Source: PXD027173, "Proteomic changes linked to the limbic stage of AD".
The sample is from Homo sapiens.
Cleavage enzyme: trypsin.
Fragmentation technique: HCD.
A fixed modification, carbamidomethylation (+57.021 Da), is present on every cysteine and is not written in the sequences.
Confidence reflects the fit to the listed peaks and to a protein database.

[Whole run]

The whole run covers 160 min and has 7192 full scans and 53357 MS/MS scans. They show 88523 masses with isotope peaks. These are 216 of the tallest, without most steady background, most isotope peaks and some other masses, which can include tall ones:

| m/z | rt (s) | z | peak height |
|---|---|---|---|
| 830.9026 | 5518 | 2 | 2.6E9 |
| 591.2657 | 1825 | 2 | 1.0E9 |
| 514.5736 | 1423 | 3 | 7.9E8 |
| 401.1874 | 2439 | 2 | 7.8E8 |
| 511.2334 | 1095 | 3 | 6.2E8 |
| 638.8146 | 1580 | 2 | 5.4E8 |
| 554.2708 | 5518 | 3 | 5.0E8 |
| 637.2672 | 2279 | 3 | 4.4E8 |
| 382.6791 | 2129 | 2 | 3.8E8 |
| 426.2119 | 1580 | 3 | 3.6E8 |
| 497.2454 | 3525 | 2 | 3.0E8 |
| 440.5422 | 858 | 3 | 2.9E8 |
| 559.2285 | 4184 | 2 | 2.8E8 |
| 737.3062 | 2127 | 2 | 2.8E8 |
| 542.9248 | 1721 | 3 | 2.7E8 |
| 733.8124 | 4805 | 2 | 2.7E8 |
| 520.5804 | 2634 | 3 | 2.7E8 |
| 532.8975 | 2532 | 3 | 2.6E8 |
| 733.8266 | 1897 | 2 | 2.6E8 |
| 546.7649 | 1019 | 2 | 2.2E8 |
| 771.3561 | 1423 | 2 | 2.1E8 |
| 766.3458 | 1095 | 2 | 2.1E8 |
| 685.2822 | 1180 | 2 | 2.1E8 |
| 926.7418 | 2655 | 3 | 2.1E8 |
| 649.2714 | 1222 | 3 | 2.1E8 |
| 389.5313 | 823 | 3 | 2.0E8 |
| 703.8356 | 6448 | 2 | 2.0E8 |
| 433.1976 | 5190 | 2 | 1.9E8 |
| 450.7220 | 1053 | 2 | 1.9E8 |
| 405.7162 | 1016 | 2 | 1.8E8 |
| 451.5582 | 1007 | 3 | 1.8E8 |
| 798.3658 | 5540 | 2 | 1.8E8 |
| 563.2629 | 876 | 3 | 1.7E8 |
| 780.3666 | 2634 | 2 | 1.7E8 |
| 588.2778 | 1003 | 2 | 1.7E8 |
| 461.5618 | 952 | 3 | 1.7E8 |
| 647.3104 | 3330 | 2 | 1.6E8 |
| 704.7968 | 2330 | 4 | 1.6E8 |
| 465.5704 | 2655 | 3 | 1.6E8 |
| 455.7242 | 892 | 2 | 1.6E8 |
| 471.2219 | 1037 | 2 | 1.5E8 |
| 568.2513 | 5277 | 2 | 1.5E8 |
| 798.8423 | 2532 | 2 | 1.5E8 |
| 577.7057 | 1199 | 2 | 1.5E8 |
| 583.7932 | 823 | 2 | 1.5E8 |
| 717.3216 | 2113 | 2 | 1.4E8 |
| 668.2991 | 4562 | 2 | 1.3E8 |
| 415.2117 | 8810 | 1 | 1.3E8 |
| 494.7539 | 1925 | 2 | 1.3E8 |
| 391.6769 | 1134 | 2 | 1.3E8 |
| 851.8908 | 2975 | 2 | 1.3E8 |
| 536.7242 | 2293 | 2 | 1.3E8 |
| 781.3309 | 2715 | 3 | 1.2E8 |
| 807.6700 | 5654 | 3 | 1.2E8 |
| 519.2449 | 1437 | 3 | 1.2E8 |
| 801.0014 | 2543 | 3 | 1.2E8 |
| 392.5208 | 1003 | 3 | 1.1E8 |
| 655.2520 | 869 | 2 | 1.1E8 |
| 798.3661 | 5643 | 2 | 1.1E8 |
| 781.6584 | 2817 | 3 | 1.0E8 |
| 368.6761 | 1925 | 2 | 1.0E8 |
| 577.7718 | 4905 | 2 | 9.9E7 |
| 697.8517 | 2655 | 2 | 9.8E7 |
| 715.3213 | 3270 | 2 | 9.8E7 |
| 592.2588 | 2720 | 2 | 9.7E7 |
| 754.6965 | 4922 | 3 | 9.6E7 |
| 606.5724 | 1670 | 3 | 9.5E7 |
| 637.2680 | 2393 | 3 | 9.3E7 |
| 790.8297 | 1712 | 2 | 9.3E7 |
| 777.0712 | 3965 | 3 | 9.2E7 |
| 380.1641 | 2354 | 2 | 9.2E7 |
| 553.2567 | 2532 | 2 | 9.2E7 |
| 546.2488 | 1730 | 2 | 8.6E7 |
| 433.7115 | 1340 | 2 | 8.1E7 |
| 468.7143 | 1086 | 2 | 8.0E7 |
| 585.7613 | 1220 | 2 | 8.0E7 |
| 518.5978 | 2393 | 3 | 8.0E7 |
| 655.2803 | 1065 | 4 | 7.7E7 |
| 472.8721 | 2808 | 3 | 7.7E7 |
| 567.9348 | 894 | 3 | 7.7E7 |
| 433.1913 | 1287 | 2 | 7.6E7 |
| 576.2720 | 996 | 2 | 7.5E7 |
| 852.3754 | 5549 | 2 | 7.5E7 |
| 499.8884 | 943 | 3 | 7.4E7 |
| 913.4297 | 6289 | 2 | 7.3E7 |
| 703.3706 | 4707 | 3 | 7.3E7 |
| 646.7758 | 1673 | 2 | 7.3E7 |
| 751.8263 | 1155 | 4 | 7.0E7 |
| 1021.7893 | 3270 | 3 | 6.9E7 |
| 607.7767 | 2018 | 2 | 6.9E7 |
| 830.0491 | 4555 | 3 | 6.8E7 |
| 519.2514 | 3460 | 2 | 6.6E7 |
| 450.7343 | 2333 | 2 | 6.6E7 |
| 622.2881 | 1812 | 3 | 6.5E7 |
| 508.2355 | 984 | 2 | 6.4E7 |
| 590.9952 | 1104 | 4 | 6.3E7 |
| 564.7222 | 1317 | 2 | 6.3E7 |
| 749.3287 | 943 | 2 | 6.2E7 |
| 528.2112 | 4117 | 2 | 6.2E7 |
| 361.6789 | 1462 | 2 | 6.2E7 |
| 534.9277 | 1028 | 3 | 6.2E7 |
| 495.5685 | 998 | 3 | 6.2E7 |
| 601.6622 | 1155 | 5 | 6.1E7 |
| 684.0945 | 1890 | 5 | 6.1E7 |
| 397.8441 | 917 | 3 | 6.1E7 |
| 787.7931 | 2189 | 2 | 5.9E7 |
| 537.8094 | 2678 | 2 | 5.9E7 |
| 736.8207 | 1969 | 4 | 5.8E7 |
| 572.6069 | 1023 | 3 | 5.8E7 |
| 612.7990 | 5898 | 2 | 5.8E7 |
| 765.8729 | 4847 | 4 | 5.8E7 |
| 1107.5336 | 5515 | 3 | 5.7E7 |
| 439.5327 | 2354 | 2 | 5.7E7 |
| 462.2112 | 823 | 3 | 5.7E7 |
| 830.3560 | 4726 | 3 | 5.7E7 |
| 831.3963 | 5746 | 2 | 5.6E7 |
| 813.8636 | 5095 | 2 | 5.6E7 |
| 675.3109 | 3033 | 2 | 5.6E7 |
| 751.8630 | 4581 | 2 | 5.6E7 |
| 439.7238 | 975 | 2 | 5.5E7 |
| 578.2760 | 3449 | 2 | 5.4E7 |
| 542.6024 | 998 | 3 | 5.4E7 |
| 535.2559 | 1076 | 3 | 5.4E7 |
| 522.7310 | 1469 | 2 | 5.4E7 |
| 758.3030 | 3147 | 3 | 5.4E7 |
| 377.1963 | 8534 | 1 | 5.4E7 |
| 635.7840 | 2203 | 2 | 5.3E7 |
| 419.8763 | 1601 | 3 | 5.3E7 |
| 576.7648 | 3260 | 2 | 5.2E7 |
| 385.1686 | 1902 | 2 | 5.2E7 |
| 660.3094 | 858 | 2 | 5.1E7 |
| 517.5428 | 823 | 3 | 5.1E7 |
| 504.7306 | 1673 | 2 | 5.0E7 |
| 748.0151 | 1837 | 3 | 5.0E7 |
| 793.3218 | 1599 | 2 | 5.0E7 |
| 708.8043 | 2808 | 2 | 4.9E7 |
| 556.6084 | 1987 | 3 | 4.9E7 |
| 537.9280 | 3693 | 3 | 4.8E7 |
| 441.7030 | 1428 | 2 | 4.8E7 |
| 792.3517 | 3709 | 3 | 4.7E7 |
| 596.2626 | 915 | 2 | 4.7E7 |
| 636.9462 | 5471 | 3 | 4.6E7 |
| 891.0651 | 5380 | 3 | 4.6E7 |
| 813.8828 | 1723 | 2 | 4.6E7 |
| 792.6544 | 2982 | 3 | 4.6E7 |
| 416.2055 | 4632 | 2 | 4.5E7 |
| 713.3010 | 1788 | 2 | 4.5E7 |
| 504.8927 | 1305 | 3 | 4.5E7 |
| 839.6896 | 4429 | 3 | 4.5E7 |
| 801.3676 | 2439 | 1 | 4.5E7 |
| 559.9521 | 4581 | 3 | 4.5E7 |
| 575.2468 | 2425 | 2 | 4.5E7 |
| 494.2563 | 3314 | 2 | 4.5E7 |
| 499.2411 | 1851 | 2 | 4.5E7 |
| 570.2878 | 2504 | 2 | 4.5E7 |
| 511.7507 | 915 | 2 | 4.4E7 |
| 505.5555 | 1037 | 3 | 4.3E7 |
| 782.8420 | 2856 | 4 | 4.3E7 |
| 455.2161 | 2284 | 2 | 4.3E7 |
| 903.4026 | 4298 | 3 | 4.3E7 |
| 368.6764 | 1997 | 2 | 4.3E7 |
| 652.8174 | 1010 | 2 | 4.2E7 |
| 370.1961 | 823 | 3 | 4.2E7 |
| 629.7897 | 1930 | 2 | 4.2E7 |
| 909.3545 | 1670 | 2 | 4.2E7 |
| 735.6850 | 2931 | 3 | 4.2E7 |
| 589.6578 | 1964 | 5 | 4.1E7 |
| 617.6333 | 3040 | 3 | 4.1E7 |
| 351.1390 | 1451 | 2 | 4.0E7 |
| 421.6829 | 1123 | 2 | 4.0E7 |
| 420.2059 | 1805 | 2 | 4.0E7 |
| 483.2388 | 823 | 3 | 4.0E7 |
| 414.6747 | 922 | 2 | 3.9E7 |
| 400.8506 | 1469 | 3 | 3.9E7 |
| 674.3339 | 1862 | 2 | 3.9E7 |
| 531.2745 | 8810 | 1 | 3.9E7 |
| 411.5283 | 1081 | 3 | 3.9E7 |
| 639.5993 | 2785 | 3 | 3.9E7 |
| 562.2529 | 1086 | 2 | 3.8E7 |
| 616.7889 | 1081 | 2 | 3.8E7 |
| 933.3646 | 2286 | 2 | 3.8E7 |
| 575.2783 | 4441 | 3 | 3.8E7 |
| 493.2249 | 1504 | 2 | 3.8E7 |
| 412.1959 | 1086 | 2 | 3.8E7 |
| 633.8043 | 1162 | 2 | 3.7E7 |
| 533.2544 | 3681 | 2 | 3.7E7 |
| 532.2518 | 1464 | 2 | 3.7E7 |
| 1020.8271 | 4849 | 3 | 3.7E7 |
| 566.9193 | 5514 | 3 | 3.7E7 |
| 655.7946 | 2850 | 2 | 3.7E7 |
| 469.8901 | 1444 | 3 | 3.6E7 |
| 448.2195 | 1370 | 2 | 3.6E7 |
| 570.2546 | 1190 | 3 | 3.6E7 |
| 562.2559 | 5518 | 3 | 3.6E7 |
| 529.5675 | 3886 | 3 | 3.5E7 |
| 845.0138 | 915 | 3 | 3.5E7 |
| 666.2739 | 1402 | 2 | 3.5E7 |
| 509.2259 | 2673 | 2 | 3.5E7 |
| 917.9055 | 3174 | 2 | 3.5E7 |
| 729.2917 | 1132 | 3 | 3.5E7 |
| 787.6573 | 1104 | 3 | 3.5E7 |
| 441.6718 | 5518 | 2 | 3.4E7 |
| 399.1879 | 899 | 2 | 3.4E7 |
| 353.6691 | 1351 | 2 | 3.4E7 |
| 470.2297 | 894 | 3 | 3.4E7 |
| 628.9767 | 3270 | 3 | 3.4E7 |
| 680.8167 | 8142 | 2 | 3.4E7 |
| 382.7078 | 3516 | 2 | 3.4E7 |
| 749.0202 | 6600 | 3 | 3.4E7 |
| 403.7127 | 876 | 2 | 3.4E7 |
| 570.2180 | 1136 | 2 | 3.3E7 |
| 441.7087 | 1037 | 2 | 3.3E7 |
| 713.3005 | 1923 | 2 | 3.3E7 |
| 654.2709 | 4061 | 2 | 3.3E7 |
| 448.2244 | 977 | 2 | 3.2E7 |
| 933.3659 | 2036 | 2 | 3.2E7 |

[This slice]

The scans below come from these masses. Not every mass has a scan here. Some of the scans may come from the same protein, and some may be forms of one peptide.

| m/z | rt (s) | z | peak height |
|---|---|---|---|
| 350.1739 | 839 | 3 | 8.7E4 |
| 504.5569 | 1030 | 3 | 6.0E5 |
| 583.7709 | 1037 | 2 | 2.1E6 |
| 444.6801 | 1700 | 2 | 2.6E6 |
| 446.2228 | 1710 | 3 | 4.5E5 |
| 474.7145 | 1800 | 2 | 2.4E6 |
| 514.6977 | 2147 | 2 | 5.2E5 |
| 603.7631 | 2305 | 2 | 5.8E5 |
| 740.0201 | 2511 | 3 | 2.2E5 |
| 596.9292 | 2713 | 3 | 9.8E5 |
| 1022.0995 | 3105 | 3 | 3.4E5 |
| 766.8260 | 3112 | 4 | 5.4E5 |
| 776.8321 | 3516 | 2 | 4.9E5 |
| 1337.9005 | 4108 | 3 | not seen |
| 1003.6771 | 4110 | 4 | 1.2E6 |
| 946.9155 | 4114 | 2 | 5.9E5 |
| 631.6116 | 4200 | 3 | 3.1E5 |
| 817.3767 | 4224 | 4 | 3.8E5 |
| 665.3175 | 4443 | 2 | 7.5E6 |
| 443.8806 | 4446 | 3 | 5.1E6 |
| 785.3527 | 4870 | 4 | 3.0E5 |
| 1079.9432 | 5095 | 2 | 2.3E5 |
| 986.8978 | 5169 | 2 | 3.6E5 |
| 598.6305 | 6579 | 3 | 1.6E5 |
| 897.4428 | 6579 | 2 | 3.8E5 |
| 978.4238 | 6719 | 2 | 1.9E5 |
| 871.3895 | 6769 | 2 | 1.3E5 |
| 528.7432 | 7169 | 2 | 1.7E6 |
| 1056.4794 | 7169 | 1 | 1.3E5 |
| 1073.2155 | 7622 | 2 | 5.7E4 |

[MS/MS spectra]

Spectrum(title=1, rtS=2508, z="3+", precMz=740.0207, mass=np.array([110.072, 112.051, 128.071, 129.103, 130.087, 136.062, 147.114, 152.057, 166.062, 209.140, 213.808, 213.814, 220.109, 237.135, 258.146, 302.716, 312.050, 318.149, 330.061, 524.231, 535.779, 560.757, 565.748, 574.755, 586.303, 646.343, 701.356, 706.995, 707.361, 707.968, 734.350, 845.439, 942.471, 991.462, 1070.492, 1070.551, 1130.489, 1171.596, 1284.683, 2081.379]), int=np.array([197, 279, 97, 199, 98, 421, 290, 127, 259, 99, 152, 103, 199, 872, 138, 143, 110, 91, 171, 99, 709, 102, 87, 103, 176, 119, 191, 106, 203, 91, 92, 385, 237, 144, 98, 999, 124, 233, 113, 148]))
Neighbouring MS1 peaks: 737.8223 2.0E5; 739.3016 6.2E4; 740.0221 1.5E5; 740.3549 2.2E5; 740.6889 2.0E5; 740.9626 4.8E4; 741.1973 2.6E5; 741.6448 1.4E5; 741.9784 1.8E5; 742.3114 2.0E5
ID: VHSES[Phospho]DKAITPQAQEELQK
Conf.: 0.55
Alternative assignments: VHS[Phospho]ESDKAITPQAQEELQK (prob. 0.35)
These differ only in where the modification sits.
Interpreted peaks under the best match: 147.11 y1, 646.34 y5, 845.44 y7, 1070.55 y9, 535.78 y9^2+, 1171.60 y10, 586.30 y10^2+, 1284.68 y11, 991.46 y17^2+, 707.00 y18^3+, 237.14 b2, 524.23 b9^2+, 574.76 b10^2+, 129.10 y1-18, 130.09 y1-17, 258.15 y2-17, 942.47 y17-98^2+, 1130.49 b10-18, 565.75 b10-18^2+, 209.14 a2, 707.36 precursor-98^3+, 734.35 precursor-17^3+, 110.07 H immonium

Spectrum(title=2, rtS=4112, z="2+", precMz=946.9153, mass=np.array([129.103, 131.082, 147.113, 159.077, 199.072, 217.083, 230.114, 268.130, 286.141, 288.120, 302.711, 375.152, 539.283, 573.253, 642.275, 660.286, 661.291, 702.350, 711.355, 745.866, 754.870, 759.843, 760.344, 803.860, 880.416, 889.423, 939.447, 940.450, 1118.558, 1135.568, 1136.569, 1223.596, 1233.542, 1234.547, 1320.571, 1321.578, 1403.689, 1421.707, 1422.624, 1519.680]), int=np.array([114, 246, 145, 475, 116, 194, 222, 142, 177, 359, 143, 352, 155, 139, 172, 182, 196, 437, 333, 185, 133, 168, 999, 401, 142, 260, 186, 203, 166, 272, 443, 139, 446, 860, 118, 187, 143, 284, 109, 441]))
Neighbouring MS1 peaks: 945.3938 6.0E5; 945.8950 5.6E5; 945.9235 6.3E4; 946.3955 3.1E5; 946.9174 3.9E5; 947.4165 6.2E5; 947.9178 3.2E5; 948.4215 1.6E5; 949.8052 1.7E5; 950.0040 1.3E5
ID: SAESPTSPVTS[Phospho]ETGSTFK
Conf.: 0.45
Alternative assignments: SAESPTSPVTSET[Phospho]GSTFK (prob. 0.25); SAESPTSPVT[Phospho]SETGSTFK (prob. 0.15); another sequence or form (prob. 0.15)
These differ only in where the modification sits.
Interpreted peaks under the best match: 147.11 y1, 539.28 y5, 1233.54 y11, 1320.57 y12, 759.84 y14^2+, 159.08 b2, 288.12 b3, 375.15 b4, 573.25 b6, 660.29 b7, 129.10 y1-18, 1135.57 y11-98, 642.28 b7-18, 939.45 b10-18, 131.08 a2, 268.13 internal SPT-18, 286.14 internal SPT, 940.45 b10-18 iso1, 1321.58 y12 iso1

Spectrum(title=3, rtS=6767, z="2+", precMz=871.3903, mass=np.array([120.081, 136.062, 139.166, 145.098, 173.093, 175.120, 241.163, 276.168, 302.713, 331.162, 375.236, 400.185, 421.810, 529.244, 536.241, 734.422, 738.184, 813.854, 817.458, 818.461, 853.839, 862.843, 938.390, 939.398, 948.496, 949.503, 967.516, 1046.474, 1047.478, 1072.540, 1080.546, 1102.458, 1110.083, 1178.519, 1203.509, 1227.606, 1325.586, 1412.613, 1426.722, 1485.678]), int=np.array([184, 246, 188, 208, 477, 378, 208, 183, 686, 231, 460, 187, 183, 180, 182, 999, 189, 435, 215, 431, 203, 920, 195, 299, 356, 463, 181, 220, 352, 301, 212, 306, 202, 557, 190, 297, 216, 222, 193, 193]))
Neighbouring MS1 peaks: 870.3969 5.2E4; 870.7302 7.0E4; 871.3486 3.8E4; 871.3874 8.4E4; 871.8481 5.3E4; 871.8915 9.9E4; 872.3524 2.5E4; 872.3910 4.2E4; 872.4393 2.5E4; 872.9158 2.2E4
ID: TAGTSFMMT[Phospho]PYVVTR
Conf.: 0.99
Alternative assignments: none in contention
Interpreted peaks: 175.12 y1, 276.17 y2, 375.24 y3, 734.42 y6, 1046.47 y8, 173.09 b2, 331.16 b4, 817.46 y7-98, 948.50 y8-98, 400.19 b5-18, 145.10 a2, 120.08 F immonium

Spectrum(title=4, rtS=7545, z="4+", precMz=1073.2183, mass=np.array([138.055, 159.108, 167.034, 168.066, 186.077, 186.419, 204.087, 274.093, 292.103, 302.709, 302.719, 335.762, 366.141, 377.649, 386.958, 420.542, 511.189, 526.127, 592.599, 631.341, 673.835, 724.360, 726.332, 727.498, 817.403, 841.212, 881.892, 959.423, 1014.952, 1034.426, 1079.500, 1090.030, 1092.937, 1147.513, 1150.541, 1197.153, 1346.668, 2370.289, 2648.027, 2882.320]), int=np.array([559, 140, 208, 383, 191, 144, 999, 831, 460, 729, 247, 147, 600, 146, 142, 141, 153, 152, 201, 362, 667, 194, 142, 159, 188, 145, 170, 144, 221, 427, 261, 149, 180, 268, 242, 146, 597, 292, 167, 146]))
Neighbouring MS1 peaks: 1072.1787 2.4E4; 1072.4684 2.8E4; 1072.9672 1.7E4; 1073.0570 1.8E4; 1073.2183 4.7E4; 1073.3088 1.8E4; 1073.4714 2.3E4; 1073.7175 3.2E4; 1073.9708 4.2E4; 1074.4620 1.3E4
ID: SQEMVMEQAIPPDSVET[Phospho]PTDSETDGSTPVADFDAPGTTQK as its M+1 isotope
Conf.: 0.25
Alternative assignments: SQEMVMEQAIPPDS[Phospho]VETPTDSETDGSTPVADFDAPGTTQK as its M+1 isotope (prob. 0.10); SQEMVMEQAIPPDSVETPTDS[Phospho]ETDGSTPVADFDAPGTTQK as its M+1 isotope (prob. 0.10); SQEMVMEQAIPPDSVETPT[Phospho]DSETDGSTPVADFDAPGTTQK as its M+1 isotope (prob. 0.05); another sequence or form (prob. 0.50)
These differ only in where the modification sits.
Interpreted peaks under the best match: 631.34 y6, 817.40 y8, 1079.50 y10, 1150.54 y11, 1346.67 y13, 673.84 y13^2+, 724.36 y14^2+, 1034.43 b9, 1147.51 b10

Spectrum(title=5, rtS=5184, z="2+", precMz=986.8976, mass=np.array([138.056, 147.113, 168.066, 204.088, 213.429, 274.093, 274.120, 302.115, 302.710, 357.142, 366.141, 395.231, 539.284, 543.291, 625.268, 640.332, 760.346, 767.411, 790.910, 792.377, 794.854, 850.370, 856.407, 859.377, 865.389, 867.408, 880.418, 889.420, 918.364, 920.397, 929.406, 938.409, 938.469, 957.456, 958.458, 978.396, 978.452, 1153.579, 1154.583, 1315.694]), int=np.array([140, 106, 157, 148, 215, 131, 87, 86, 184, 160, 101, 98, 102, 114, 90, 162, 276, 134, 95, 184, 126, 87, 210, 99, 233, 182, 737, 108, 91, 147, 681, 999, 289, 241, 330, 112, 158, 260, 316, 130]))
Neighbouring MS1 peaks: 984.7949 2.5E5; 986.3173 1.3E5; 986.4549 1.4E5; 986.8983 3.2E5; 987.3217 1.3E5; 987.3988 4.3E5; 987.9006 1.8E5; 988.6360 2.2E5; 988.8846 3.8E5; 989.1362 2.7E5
ID: SAES[Phospho]PTS[Phospho]PVTSETGSTFK
Conf.: 0.65
Alternative assignments: S[Phospho]AESPTS[Phospho]PVTSETGSTFK (prob. 0.15); SAES[Phospho]PT[Phospho]SPVTSETGSTFK (prob. 0.05); another sequence or form (prob. 0.15)
These differ only in where the modification sits.
Interpreted peaks under the best match: 147.11 y1, 395.23 y3, 539.28 y5, 640.33 y6, 856.41 y8, 957.46 y9, 1153.58 y11, 357.14 b4-98, 918.36 b9-98, 1154.58 y11 iso1

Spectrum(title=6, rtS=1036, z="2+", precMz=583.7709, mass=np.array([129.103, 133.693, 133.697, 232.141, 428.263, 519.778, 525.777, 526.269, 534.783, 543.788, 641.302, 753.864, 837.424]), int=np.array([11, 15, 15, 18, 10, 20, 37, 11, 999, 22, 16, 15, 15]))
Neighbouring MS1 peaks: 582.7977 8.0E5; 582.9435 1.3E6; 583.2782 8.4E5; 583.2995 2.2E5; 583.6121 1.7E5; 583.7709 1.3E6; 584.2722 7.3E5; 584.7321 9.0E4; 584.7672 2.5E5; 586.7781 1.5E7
ID: LSARPEGGS[Phospho]GR
Conf.: 0.60
Alternative assignments: another sequence or form (prob. 0.40)
Interpreted peaks: 232.14 y2, 428.26 b4, 641.30 y7-98, 837.42 b9-98, 534.78 precursor-98^2+

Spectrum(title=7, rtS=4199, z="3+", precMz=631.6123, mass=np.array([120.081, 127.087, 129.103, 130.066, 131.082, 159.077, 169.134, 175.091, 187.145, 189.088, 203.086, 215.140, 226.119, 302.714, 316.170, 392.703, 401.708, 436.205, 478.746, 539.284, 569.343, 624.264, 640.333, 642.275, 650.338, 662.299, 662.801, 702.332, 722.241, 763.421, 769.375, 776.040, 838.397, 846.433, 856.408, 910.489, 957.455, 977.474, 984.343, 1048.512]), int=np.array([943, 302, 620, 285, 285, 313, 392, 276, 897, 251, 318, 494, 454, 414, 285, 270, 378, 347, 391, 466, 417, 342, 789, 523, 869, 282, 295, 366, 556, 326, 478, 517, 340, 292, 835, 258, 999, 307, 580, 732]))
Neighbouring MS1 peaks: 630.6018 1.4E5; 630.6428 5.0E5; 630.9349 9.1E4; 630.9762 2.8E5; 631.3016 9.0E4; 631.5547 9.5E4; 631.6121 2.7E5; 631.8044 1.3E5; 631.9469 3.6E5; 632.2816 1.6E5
ID: SAES[Phospho]PTSPVTSETGSTFK
Conf.: 0.60
Alternative assignments: SAESPTS[Phospho]PVTSETGSTFK (prob. 0.20); SAESPT[Phospho]SPVTSETGSTFK (prob. 0.05)
These differ only in where the modification sits.
Interpreted peaks under the best match: 539.28 y5, 640.33 y6, 769.38 y7, 856.41 y8, 957.46 y9, 159.08 b2, 129.10 y1-18, 642.28 b7-98, 722.24 b7-18, 838.40 b9-98, 131.08 a2, 120.08 F immonium

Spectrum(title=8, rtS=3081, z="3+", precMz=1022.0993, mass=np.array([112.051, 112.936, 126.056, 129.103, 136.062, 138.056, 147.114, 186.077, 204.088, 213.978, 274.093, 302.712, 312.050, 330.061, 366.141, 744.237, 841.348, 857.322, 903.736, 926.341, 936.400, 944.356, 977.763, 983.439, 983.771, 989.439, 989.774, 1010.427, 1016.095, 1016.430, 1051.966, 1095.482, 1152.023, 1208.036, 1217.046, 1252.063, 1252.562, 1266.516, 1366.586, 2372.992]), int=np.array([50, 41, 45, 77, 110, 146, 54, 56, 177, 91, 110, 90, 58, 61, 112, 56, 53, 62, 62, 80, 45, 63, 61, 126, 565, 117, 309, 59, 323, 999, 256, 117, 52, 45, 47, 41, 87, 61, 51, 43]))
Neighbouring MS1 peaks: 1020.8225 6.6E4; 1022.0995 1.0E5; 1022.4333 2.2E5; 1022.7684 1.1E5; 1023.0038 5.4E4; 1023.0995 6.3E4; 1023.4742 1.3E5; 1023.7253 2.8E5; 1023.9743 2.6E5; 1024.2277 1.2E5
ID: EQS[Phospho]HAEISPPAESGQAVEECKEEGEEK
Conf.: 0.60
Alternative assignments: another sequence or form (prob. 0.40)
Interpreted peaks: 147.11 y1, 1266.52 y10, 1051.97 y19^2+, 1095.48 y20^2+, 1152.02 y21^2+, 1252.06 y23^2+, 936.40 y25^3+, 129.10 y1-18, 1208.04 y22-17^2+, 744.24 b6-18, 857.32 b7-18, 944.36 b8-18, 841.35 b16-18^2+, 989.44 precursor-98^3+, 1016.10 precursor-18^3+, 1016.43 precursor-17^3+, 989.77 precursor-98^3+ iso1, 1252.56 y23^2+ iso1

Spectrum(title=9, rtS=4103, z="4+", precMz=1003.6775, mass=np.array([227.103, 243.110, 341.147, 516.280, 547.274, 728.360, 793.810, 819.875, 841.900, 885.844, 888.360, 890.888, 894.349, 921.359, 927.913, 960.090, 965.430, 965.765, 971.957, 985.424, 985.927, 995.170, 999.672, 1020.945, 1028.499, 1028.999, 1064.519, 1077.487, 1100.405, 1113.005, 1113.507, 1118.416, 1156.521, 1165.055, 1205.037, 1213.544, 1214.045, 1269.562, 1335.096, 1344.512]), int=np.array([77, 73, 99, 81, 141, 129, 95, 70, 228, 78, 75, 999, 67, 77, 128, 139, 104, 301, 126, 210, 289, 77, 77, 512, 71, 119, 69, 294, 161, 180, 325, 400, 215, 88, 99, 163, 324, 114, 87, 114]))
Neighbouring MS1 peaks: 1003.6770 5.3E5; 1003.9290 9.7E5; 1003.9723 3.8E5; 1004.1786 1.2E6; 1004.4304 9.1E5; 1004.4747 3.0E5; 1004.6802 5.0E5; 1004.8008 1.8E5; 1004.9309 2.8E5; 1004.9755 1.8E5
ID: EDEKGDDVDDPENQNSALADTDASGGLTKES[Phospho]PDTNGPK
Conf.: 0.75
Alternative assignments: EDEKGDDVDDPENQNSALADTDAS[Phospho]GGLTKESPDTNGPK (prob. 0.05); EDEKGDDVDDPENQNSALADTDASGGLT[Phospho]KESPDTNGPK (prob. 0.05)
These differ only in where the modification sits.
Interpreted peaks under the best match: 516.28 y5, 728.36 y7, 819.88 y16^2+, 927.91 y18^2+, 985.42 y19^2+, 1020.95 y20^2+, 1077.49 y21^2+, 1113.01 y22^2+, 1156.52 y23^2+, 1213.54 y24^2+, 965.43 y28^3+, 888.36 b8, 1118.42 b10, 1344.51 b12, 793.81 b14^2+, 894.35 b16^2+, 971.96 y20-98^2+, 1028.50 y21-98^2+, 1205.04 y24-17^2+, 1100.41 b10-18, 921.36 b17-17^2+, 227.10 internal PE, 243.11 internal NQ, 341.15 internal PEN, 965.77 y28^3+ iso1, 985.93 y19^2+ iso1, 1029.00 y21-98^2+ iso1, 1113.51 y22^2+ iso1, 1214.05 y24^2+ iso1

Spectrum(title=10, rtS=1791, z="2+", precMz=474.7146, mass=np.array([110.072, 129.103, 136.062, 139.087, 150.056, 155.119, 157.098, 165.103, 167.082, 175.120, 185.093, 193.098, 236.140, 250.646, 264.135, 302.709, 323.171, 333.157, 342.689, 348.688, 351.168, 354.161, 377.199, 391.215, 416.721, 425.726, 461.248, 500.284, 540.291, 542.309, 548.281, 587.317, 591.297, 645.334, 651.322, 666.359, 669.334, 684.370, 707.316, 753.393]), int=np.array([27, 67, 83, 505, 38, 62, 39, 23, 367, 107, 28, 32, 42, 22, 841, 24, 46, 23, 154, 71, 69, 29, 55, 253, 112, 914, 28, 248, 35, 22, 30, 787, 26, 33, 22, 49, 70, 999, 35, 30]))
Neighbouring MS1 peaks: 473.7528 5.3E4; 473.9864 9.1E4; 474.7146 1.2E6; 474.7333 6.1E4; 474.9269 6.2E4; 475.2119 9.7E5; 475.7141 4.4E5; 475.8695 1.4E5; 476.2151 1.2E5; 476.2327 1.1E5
ID: S[Phospho]PPSPVER
Conf.: 0.99
Alternative assignments: none in contention
Interpreted peaks: 175.12 y1, 500.28 y4, 250.65 y4^2+, 587.32 y5, 684.37 y6, 342.69 y6^2+, 391.22 y7^2+, 666.36 y6-18, 167.08 b2-98, 264.14 b3-98, 351.17 b4-98, 425.73 precursor-98^2+, 157.10 internal PS-28, 185.09 internal PS

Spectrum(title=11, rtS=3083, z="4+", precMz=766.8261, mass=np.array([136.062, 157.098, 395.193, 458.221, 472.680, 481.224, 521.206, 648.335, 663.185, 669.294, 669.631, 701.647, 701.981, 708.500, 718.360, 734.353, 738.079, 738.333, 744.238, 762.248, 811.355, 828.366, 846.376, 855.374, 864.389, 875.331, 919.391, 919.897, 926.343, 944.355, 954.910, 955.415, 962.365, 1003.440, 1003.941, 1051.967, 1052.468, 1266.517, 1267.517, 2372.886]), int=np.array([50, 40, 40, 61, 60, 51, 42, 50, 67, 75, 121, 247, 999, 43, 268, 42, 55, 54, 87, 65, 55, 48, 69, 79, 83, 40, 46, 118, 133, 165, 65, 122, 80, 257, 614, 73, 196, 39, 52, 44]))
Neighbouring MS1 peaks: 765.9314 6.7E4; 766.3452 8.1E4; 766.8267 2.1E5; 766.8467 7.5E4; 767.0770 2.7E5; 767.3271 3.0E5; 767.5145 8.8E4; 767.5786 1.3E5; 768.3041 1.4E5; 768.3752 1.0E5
ID: EQS[Phospho]HAEISPPAESGQAVEECKEEGEEK
Conf.: 0.90
Alternative assignments: none in contention
Interpreted peaks: 1266.52 y10, 811.36 y14^2+, 919.39 y16^2+, 954.91 y17^2+, 1003.44 y18^2+, 669.29 y18^3+, 1051.97 y19^2+, 701.65 y19^3+, 762.25 b6, 875.33 b7, 962.37 b8, 744.24 b6-18, 864.39 b8-98, 944.36 b8-18, 472.68 b8-18^2+, 481.22 b9-98^2+, 521.21 b9-18^2+, 395.19 internal PPAE, 669.63 y18^3+ iso1, 955.42 y17^2+ iso1, 1267.52 y10 iso1

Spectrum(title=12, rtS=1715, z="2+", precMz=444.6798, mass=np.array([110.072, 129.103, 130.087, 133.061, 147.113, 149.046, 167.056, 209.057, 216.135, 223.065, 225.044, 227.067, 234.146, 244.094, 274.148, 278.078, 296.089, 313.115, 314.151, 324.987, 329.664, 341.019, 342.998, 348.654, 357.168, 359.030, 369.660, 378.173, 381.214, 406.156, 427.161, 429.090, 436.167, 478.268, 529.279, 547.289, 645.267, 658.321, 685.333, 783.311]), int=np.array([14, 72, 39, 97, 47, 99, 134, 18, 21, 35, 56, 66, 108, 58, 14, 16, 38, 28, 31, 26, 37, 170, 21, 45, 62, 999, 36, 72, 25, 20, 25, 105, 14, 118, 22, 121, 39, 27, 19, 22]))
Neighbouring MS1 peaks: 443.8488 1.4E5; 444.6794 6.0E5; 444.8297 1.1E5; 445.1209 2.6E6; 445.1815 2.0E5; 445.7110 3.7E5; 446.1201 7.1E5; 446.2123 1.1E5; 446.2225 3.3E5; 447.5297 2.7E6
ID: DQS[Phospho]PFSK
Conf.: 0.99
Alternative assignments: none in contention
Interpreted peaks: 147.11 y1, 234.15 y2, 381.21 y3, 478.27 y4, 645.27 y5, 244.09 b2, 129.10 y1-18, 130.09 y1-17, 216.14 y2-18, 547.29 y5-98, 274.15 y5-98^2+, 227.07 b2-17, 313.12 b3-98, 436.17 precursor-17^2+

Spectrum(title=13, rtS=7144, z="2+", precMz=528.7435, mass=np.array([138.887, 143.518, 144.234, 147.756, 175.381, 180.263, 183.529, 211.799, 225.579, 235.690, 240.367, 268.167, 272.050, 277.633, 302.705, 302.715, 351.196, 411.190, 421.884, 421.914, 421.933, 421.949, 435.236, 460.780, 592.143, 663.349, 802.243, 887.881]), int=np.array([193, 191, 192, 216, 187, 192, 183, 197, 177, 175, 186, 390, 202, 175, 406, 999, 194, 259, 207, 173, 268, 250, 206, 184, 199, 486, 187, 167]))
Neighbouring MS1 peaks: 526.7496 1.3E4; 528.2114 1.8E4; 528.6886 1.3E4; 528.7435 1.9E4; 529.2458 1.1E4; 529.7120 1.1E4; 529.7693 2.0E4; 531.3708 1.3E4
ID: [Acetyl]-AS[Phospho]LDLPYR
Conf.: 0.90
Alternative assignments: none in contention
Interpreted peaks: 435.24 y3, 663.35 y5, 411.19 b4-98

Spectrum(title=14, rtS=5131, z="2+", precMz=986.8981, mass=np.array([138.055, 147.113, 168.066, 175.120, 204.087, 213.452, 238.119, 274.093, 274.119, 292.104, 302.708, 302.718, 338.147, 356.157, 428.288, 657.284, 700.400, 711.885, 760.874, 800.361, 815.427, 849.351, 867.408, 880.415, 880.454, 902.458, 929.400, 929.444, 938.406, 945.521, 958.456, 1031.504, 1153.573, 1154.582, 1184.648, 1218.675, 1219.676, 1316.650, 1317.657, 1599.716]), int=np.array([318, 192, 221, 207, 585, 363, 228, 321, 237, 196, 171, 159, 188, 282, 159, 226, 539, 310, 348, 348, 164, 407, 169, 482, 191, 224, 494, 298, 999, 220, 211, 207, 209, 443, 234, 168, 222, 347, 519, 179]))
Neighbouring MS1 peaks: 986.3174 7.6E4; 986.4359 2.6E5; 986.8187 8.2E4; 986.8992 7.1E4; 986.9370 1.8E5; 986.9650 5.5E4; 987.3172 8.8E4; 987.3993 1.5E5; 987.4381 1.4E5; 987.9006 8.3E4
ID: SAES[Phospho]PTS[Phospho]PVTSETGSTFK
Conf.: 0.15
Alternative assignments: S[Phospho]AESPTS[Phospho]PVTSETGSTFK (prob. 0.15); S[Phospho]AES[Phospho]PTSPVTSETGSTFK (prob. 0.15); another sequence or form (prob. 0.55)
These differ only in where the modification sits.
Interpreted peaks under the best match: 147.11 y1, 1153.57 y11

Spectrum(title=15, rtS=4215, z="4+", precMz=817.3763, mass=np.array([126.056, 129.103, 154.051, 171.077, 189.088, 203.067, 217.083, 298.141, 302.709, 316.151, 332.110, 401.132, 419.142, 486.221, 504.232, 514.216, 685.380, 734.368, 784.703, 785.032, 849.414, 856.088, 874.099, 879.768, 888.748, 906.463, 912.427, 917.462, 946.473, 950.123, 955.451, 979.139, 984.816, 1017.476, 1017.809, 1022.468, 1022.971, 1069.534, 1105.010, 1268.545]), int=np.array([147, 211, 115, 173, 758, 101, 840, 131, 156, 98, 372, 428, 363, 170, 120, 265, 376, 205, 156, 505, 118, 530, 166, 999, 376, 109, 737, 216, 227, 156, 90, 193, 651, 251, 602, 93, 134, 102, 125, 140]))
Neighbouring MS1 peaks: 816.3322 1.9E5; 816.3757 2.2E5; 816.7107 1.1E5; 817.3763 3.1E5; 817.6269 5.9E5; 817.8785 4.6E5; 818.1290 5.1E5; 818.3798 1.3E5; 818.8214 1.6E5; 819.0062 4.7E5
ID: SEDSIAGSGVEHSTPDTEPGKEESWVS[Phospho]IKK
Conf.: 0.55
Alternative assignments: SEDSIAGSGVEHSTPDTEPGKEES[Phospho]WVSIKK (prob. 0.35)
These differ only in where the modification sits.
Interpreted peaks under the best match: 734.37 y12^2+, 849.41 y14^2+, 955.45 y16^2+, 888.75 y24^3+, 912.43 y25^3+, 950.12 y26^3+, 979.14 y27^3+, 1017.48 y28^3+, 217.08 b2, 332.11 b3, 419.14 b4, 129.10 y1-18, 685.38 y12-98^2+, 906.46 y16-98^2+, 401.13 b4-18, 514.22 b5-18, 189.09 a2, 203.07 internal DS, 298.14 internal DSI-18, 316.15 internal DSI, 1017.81 y28^3+ iso1

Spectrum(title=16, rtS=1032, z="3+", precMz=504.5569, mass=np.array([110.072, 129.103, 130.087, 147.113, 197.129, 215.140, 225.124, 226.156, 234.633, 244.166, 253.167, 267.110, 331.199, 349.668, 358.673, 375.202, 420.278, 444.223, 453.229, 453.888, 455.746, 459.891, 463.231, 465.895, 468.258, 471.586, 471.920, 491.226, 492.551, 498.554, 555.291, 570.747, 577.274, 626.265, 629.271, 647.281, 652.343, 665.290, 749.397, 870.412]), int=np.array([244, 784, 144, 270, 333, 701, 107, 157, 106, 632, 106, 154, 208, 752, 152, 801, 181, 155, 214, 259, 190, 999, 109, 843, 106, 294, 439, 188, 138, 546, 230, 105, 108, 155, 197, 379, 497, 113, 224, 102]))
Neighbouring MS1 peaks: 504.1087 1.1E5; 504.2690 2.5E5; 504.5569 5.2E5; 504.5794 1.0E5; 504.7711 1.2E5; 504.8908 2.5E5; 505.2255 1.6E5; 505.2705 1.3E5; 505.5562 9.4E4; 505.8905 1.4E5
ID: EIEHSS[Phospho]PPSHSPK
Conf.: 0.65
Alternative assignments: EIEHS[Phospho]SPPSHSPK (prob. 0.30)
These differ only in where the modification sits.
Interpreted peaks under the best match: 147.11 y1, 244.17 y2, 331.20 y3, 468.26 y4, 234.63 y4^2+, 555.29 y5, 652.34 y6, 749.40 y7, 375.20 y7^2+, 570.75 y10^2+, 129.10 y1-18, 130.09 y1-17, 226.16 y2-18, 453.23 y9-98^2+, 626.27 y11-18^2+, 225.12 b2-18, 491.23 b4-18, 665.29 b6-98, 215.14 a2, 498.55 precursor-18^3+, 267.11 internal EH, 110.07 H immonium

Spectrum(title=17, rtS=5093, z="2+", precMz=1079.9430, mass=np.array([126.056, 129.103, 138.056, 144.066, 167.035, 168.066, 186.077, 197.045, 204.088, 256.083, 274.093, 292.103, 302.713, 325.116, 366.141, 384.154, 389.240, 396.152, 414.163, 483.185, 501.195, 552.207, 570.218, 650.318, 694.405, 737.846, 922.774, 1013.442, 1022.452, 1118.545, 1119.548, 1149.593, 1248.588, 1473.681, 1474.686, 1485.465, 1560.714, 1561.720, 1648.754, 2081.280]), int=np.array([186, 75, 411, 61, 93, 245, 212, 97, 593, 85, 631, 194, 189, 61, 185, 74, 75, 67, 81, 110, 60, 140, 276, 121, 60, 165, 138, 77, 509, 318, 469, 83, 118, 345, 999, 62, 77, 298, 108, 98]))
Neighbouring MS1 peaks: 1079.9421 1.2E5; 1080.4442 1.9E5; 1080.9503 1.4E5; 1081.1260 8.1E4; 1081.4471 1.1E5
ID: GESS[Phospho]ASSPEEPEEITCLEK
Conf.: 0.45
Alternative assignments: GESSAS[Phospho]SPEEPEEITCLEK (prob. 0.25); GES[Phospho]SASSPEEPEEITCLEK (prob. 0.15); another sequence or form (prob. 0.15)
These differ only in where the modification sits.
Interpreted peaks under the best match: 389.24 y3, 650.32 y5, 1118.55 y9, 1473.68 y12, 1560.71 y13, 129.10 y1-18, 414.16 b5-98, 501.20 b6-98

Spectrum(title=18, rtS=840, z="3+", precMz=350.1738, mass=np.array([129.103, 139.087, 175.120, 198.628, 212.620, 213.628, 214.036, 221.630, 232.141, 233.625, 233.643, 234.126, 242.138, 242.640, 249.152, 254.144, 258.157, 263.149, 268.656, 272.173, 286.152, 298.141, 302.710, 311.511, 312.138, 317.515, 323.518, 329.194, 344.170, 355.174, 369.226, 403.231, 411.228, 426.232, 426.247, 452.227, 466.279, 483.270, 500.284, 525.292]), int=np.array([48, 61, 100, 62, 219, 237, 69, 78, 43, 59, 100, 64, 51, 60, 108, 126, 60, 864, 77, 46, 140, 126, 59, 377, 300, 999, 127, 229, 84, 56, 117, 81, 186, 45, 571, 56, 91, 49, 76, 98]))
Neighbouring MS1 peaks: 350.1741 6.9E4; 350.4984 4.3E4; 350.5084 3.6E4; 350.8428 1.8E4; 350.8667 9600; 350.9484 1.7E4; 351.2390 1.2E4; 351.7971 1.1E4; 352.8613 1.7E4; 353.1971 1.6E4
ID: ERRT[Phospho]PPGR
Conf.: 0.99
Alternative assignments: none in contention
Interpreted peaks: 175.12 y1, 232.14 y2, 329.19 y3, 426.25 y4, 213.63 y4^2+, 286.15 b2, 221.63 b3^2+, 312.14 b4^2+, 525.29 b4-98, 263.15 b4-98^2+, 258.16 a2, 317.52 precursor-98^3+, 344.17 precursor-18^3+

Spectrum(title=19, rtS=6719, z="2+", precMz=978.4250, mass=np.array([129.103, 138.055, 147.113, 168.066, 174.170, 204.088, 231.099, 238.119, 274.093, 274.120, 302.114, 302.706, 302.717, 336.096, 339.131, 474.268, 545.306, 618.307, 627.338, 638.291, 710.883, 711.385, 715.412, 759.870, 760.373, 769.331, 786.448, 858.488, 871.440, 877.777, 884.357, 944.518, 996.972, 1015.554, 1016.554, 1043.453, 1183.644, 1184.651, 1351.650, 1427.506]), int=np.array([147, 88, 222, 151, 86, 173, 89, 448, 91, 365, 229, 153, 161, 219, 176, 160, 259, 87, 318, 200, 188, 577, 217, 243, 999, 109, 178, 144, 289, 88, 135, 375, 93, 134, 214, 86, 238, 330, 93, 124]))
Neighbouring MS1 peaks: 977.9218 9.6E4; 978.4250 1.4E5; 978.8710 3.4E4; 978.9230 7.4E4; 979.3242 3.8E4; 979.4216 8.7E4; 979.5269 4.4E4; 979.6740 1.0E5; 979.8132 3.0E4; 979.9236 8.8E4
ID: unassigned

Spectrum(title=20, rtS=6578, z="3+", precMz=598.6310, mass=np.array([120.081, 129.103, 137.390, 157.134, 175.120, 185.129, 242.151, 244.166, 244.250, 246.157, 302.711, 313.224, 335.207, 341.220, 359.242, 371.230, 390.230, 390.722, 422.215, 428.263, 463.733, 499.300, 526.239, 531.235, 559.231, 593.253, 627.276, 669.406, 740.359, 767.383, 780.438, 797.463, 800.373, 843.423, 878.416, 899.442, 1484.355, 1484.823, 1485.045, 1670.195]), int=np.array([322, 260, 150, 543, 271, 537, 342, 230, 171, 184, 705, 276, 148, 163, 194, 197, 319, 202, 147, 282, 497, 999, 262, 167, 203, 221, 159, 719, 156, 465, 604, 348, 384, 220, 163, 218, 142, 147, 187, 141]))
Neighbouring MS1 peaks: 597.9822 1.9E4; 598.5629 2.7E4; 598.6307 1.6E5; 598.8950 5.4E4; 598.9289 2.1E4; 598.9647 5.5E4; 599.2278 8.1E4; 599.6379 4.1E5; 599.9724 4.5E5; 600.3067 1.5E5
ID: ALGVGGAGCGVQGLAS[Phospho]LAR
Conf.: 0.99
Alternative assignments: none in contention
Interpreted peaks: 175.12 y1, 246.16 y2, 359.24 y3, 526.24 y4, 767.38 y7, 185.13 b2, 242.15 b3, 341.22 b4, 800.37 b10, 899.44 b11, 428.26 y4-98, 499.30 y5-98, 669.41 y7-98, 335.21 y7-98^2+, 797.46 y8-98, 878.42 y8-17, 157.13 a2, 313.22 a4

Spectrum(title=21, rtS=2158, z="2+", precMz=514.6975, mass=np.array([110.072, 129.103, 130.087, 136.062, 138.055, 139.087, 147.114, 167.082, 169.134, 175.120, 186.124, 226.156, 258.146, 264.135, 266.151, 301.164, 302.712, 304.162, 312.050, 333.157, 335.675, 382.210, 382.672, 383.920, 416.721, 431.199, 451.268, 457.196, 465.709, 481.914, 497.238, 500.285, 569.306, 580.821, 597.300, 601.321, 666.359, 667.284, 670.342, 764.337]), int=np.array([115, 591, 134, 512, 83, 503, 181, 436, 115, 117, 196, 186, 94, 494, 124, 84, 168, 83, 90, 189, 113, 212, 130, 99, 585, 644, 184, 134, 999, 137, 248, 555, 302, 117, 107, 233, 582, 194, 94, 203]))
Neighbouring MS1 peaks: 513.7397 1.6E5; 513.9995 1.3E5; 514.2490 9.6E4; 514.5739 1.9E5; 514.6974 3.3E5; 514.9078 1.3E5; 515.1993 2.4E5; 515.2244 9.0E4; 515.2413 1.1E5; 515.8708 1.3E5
Relative to scan 10, the neutral mass is about 79.97 Da heavier. Shared peaks include that scan's y1 and y4. Shifted by that mass, divided by the ion's charge: scan 10's y5 to 667.28, y6 to 764.34, y6^2+ to 382.67, y7^2+ to 431.20.
ID: S[Phospho]PPS[Phospho]PVER
Conf.: 0.99
Alternative assignments: none in contention
Interpreted peaks: 175.12 y1, 304.16 y2, 500.29 y4, 667.28 y5, 764.34 y6, 382.67 y6^2+, 431.20 y7^2+, 569.31 y5-98, 666.36 y6-98, 382.21 y7-98^2+, 167.08 b2-98, 264.14 b3-98, 465.71 precursor-98^2+

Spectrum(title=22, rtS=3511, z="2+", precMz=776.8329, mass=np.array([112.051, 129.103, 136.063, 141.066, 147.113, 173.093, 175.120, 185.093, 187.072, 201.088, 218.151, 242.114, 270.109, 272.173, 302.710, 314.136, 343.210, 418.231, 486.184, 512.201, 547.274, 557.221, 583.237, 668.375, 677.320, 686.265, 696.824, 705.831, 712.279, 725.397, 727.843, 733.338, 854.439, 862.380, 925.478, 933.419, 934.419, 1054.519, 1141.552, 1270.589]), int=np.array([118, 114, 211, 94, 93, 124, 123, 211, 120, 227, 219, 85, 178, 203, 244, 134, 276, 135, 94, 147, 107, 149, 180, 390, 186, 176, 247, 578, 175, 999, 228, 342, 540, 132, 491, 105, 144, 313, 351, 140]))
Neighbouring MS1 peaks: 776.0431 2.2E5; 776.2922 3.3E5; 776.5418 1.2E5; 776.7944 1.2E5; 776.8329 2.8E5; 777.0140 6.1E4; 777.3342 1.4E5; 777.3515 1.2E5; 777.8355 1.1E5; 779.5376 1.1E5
ID: TT[Phospho]ESEAEGPLDAPR
Conf.: 0.65
Alternative assignments: T[Phospho]TESEAEGPLDAPR (prob. 0.30)
These differ only in where the modification sits.
Interpreted peaks under the best match: 175.12 y1, 272.17 y2, 343.21 y3, 668.38 y6, 725.40 y7, 854.44 y8, 925.48 y9, 1054.52 y10, 1141.55 y11, 1270.59 y12, 677.32 y13-98^2+, 185.09 b2-98, 314.14 b3-98, 727.84 precursor-98^2+, 173.09 internal EA-28, 187.07 internal EG, 201.09 internal EA

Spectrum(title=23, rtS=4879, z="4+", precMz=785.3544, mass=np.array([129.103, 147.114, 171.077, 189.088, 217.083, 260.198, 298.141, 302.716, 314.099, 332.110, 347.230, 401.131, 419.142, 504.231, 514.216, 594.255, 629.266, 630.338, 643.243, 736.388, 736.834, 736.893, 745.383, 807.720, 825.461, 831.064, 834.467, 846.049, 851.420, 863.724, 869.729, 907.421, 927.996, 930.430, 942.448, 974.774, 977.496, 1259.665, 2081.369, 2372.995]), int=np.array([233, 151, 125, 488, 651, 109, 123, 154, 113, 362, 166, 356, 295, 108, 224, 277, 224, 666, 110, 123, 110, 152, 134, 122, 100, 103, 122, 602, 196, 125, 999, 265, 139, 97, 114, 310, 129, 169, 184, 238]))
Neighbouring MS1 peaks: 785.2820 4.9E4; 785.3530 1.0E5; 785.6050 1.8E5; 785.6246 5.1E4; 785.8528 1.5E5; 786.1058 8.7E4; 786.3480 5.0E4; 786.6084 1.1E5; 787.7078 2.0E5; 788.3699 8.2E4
ID: SEDSIAGSGVEHST[Phospho]PDTEPGKEESWVSIK
Conf.: 0.40
Alternative assignments: SEDSIAGSGVEHS[Phospho]TPDTEPGKEESWVSIK (prob. 0.25); SEDSIAGS[Phospho]GVEHSTPDTEPGKEESWVSIK (prob. 0.25)
These differ only in where the modification sits.
Interpreted peaks under the best match: 147.11 y1, 260.20 y2, 347.23 y3, 977.50 y8, 1259.67 y11, 630.34 y11^2+, 745.38 y13^2+, 851.42 y15^2+, 846.05 y23^3+, 869.73 y24^3+, 907.42 y25^3+, 974.77 y27^3+, 217.08 b2, 332.11 b3, 419.14 b4, 129.10 y1-18, 314.10 b3-18, 401.13 b4-18, 514.22 b5-18, 189.09 a2

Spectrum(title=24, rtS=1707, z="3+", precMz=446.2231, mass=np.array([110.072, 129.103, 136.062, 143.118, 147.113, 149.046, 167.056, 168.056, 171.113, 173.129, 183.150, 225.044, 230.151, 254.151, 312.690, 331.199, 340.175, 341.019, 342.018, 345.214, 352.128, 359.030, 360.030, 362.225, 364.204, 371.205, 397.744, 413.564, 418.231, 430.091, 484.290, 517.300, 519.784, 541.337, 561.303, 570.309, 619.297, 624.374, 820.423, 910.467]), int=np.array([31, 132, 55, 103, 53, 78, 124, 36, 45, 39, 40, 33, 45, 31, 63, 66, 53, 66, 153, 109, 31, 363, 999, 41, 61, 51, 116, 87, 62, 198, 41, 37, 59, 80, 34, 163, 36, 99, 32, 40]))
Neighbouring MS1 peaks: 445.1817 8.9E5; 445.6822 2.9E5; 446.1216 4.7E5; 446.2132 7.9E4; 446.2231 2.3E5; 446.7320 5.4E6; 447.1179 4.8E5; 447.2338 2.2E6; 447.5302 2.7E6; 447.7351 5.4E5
ID: VTKEDS[Phospho]LLSHK
Conf.: 0.95
Alternative assignments: none in contention
Interpreted peaks: 147.11 y1, 371.21 y3, 484.29 y4, 619.30 y10^2+, 129.10 y1-18, 910.47 y8-98, 519.78 y9-98^2+, 570.31 y10-98^2+, 173.13 a2, 413.56 precursor-98^3+, 110.07 H immonium

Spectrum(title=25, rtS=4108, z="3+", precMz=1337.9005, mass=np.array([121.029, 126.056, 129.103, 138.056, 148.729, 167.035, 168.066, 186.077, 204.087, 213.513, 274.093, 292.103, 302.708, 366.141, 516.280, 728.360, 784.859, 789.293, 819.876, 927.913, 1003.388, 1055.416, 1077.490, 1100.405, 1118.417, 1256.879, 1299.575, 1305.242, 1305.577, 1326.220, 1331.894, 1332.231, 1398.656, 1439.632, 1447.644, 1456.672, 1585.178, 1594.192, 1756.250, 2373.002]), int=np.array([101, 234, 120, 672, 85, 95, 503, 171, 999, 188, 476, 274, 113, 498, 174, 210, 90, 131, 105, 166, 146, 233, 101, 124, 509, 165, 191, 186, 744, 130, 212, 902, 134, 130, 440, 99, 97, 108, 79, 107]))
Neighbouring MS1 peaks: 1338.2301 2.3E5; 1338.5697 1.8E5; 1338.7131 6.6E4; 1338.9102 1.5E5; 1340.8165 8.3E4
ID: EDEKGDDVDDPENQNSALADTDASGGLTKES[Phospho]PDTNGPK
Conf.: 0.50
Alternative assignments: another sequence or form (prob. 0.50)
Interpreted peaks: 516.28 y5, 728.36 y7, 819.88 y16^2+, 927.91 y18^2+, 1077.49 y21^2+, 1447.64 y28^2+, 789.29 b7, 1003.39 b9, 1118.42 b10, 129.10 y1-18, 1398.66 y28-98^2+, 1100.41 b10-18, 1305.24 precursor-98^3+, 1331.89 precursor-18^3+, 1332.23 precursor-17^3+, 1305.58 precursor-98^3+ iso1

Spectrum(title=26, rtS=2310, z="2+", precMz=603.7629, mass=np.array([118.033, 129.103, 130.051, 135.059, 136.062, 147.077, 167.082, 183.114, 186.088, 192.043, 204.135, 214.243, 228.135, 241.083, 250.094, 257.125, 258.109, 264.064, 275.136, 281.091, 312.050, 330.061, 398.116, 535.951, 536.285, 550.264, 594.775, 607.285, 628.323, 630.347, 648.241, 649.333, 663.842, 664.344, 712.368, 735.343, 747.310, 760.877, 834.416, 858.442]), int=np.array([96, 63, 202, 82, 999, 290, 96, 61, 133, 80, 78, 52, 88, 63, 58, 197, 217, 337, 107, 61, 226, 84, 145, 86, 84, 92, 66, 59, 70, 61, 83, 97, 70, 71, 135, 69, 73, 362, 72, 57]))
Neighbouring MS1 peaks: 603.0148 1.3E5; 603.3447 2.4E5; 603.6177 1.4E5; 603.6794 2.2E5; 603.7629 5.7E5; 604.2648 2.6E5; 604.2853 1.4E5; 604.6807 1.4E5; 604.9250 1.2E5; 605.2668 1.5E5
ID: GQPS[Phospho]PSAQVQQ
Conf.: 0.75
Alternative assignments: GQPSPS[Phospho]AQVQQ (prob. 0.20)
These differ only in where the modification sits.
Interpreted peaks under the best match: 147.08 y1, 275.14 y2, 186.09 b2, 130.05 y1-17, 257.13 y2-18, 258.11 y2-17, 607.29 b7-98, 735.34 b8-98, 834.42 b9-98, 648.24 internal PS[Phospho]PSAQ

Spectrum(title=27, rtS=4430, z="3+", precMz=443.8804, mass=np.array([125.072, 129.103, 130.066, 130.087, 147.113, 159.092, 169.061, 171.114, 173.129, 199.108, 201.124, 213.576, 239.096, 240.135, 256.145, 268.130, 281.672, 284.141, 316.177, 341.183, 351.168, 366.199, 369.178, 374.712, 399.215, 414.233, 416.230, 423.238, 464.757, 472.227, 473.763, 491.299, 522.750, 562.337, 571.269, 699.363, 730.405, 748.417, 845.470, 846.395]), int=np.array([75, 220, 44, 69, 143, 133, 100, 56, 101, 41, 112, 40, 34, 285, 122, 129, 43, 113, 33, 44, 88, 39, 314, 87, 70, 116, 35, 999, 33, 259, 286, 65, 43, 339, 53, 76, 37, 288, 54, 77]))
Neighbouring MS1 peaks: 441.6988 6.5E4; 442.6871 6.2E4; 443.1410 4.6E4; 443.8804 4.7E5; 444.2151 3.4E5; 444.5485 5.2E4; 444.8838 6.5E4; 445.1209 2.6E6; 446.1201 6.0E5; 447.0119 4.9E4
ID: EGVTPWAS[Phospho]FKK
Conf.: 0.99
Alternative assignments: none in contention
Interpreted peaks: 147.11 y1, 846.40 y6, 472.23 y7^2+, 522.75 y8^2+, 129.10 y1-18, 130.09 y1-17, 491.30 y4-98, 571.27 y4-18, 562.34 y5-98, 281.67 y5-98^2+, 748.42 y6-98, 374.71 y6-98^2+, 845.47 y7-98, 423.24 y7-98^2+, 473.76 y8-98^2+, 169.06 b2-18, 268.13 b3-18, 369.18 b4-18, 171.11 internal TP-28, 173.13 internal VT-28, 199.11 internal TP, 201.12 internal VT, 256.15 internal PW-28, 284.14 internal PW, 159.09 W immonium

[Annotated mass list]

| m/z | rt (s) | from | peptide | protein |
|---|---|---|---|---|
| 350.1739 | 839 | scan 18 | ERRT[Phospho]PPGR | PPIG |
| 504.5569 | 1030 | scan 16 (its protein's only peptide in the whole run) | EIEHSS[Phospho]PPSHSPK (site uncertain) | GPR155 (rests on one peptide) |
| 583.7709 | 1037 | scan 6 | LSARPEGGS[Phospho]GR (uncertain) | FBXO41, if the peptide is right |
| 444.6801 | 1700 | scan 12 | DQS[Phospho]PFSK | PPIG |
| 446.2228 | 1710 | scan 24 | VTKEDS[Phospho]LLSHK | EPB41L5 |
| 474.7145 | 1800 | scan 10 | S[Phospho]PPSPVER | AKAP12 |
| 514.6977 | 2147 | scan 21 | S[Phospho]PPS[Phospho]PVER | AKAP12 |
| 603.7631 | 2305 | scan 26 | GQPS[Phospho]PSAQVQQ (site uncertain) | MAPK10 |
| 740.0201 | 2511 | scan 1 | VHSES[Phospho]DKAITPQAQEELQK (site uncertain) | AKAP12 |
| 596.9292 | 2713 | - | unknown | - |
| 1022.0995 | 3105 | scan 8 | EQS[Phospho]HAEISPPAESGQAVEECKEEGEEK (uncertain) | AKAP12, if the peptide is right |
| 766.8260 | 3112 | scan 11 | EQS[Phospho]HAEISPPAESGQAVEECKEEGEEK | AKAP12 |
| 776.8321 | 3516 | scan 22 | TT[Phospho]ESEAEGPLDAPR (site uncertain) | FBXO41 |
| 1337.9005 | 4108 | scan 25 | EDEKGDDVDDPENQNSALADTDASGGLTKES[Phospho]PDTNGPK (uncertain) | AKAP12, if the peptide is right |
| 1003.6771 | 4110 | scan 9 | EDEKGDDVDDPENQNSALADTDASGGLTKES[Phospho]PDTNGPK (site uncertain) | AKAP12 |
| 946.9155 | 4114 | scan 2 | SAESPTSPVTS[Phospho]ETGSTFK (site uncertain) | AKAP12 |
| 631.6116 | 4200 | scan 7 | SAES[Phospho]PTSPVTSETGSTFK (site uncertain) | AKAP12 |
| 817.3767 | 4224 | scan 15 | SEDSIAGSGVEHSTPDTEPGKEESWVS[Phospho]IKK (site uncertain) | AKAP12 |
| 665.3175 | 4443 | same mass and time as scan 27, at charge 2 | EGVTPWAS[Phospho]FKK | AKAP12 |
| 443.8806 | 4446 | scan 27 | EGVTPWAS[Phospho]FKK | AKAP12 |
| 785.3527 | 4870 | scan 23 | SEDSIAGSGVEHST[Phospho]PDTEPGKEESWVSIK (site uncertain) | AKAP12 |
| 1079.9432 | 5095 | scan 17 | GESS[Phospho]ASSPEEPEEITCLEK (site uncertain) | AKAP12 |
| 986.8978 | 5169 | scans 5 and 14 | SAES[Phospho]PTS[Phospho]PVTSETGSTFK (site uncertain) | AKAP12 |
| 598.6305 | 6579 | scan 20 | ALGVGGAGCGVQGLAS[Phospho]LAR | FBXO41 |
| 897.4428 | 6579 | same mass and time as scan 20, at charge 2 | ALGVGGAGCGVQGLAS[Phospho]LAR | FBXO41 |
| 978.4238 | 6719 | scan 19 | unknown | - |
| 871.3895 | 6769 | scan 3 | TAGTSFMMT[Phospho]PYVVTR | MAPK10 (or a close relative) |
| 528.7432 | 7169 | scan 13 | [Acetyl]-AS[Phospho]LDLPYR | FBXO41 |
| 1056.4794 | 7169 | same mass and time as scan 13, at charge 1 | [Acetyl]-AS[Phospho]LDLPYR | FBXO41 |
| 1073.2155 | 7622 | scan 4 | SQEMVMEQAIPPDSVET[Phospho]PTDSETDGSTPVADFDAPGTTQK as its M+1 isotope (only a guess) | AKAP12, if the peptide is right |

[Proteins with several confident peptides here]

- Scans 1, 2, 5, 7, 9, 10, 11, 15, 17, 21, 23 and 27: 9 peptides of A-kinase anchor protein 12 (AKAP12, Q02952). These scans cover residues 246-272, 280-297, 563-581, 605-615, 780-809, 1328-1335, 1697-1734 and 1751-1769 of its 1782 residues. Scans 4, 8, 14 and 25 may belong here too.
- Scans 3 and 26: 2 peptides of Isoform Alpha-1 of Mitogen-activated protein kinase 10 (MAPK10, P53779-2). These scans cover residues 213-227 and 412-422 of its 422 residues. 1 of the peptides could also come from a close relative.
- Scans 12 and 18: 2 peptides of Peptidyl-prolyl cis-trans isomerase G (PPIG, Q13427). These scans cover residues 608-615 and 685-691 of its 754 residues.
- Scans 13, 20 and 22: 3 peptides of F-box only protein 41 (FBXO41, Q8TF61). These scans cover residues 2-9, 493-506 and 747-765 of its 875 residues. Scan 6 may belong here too.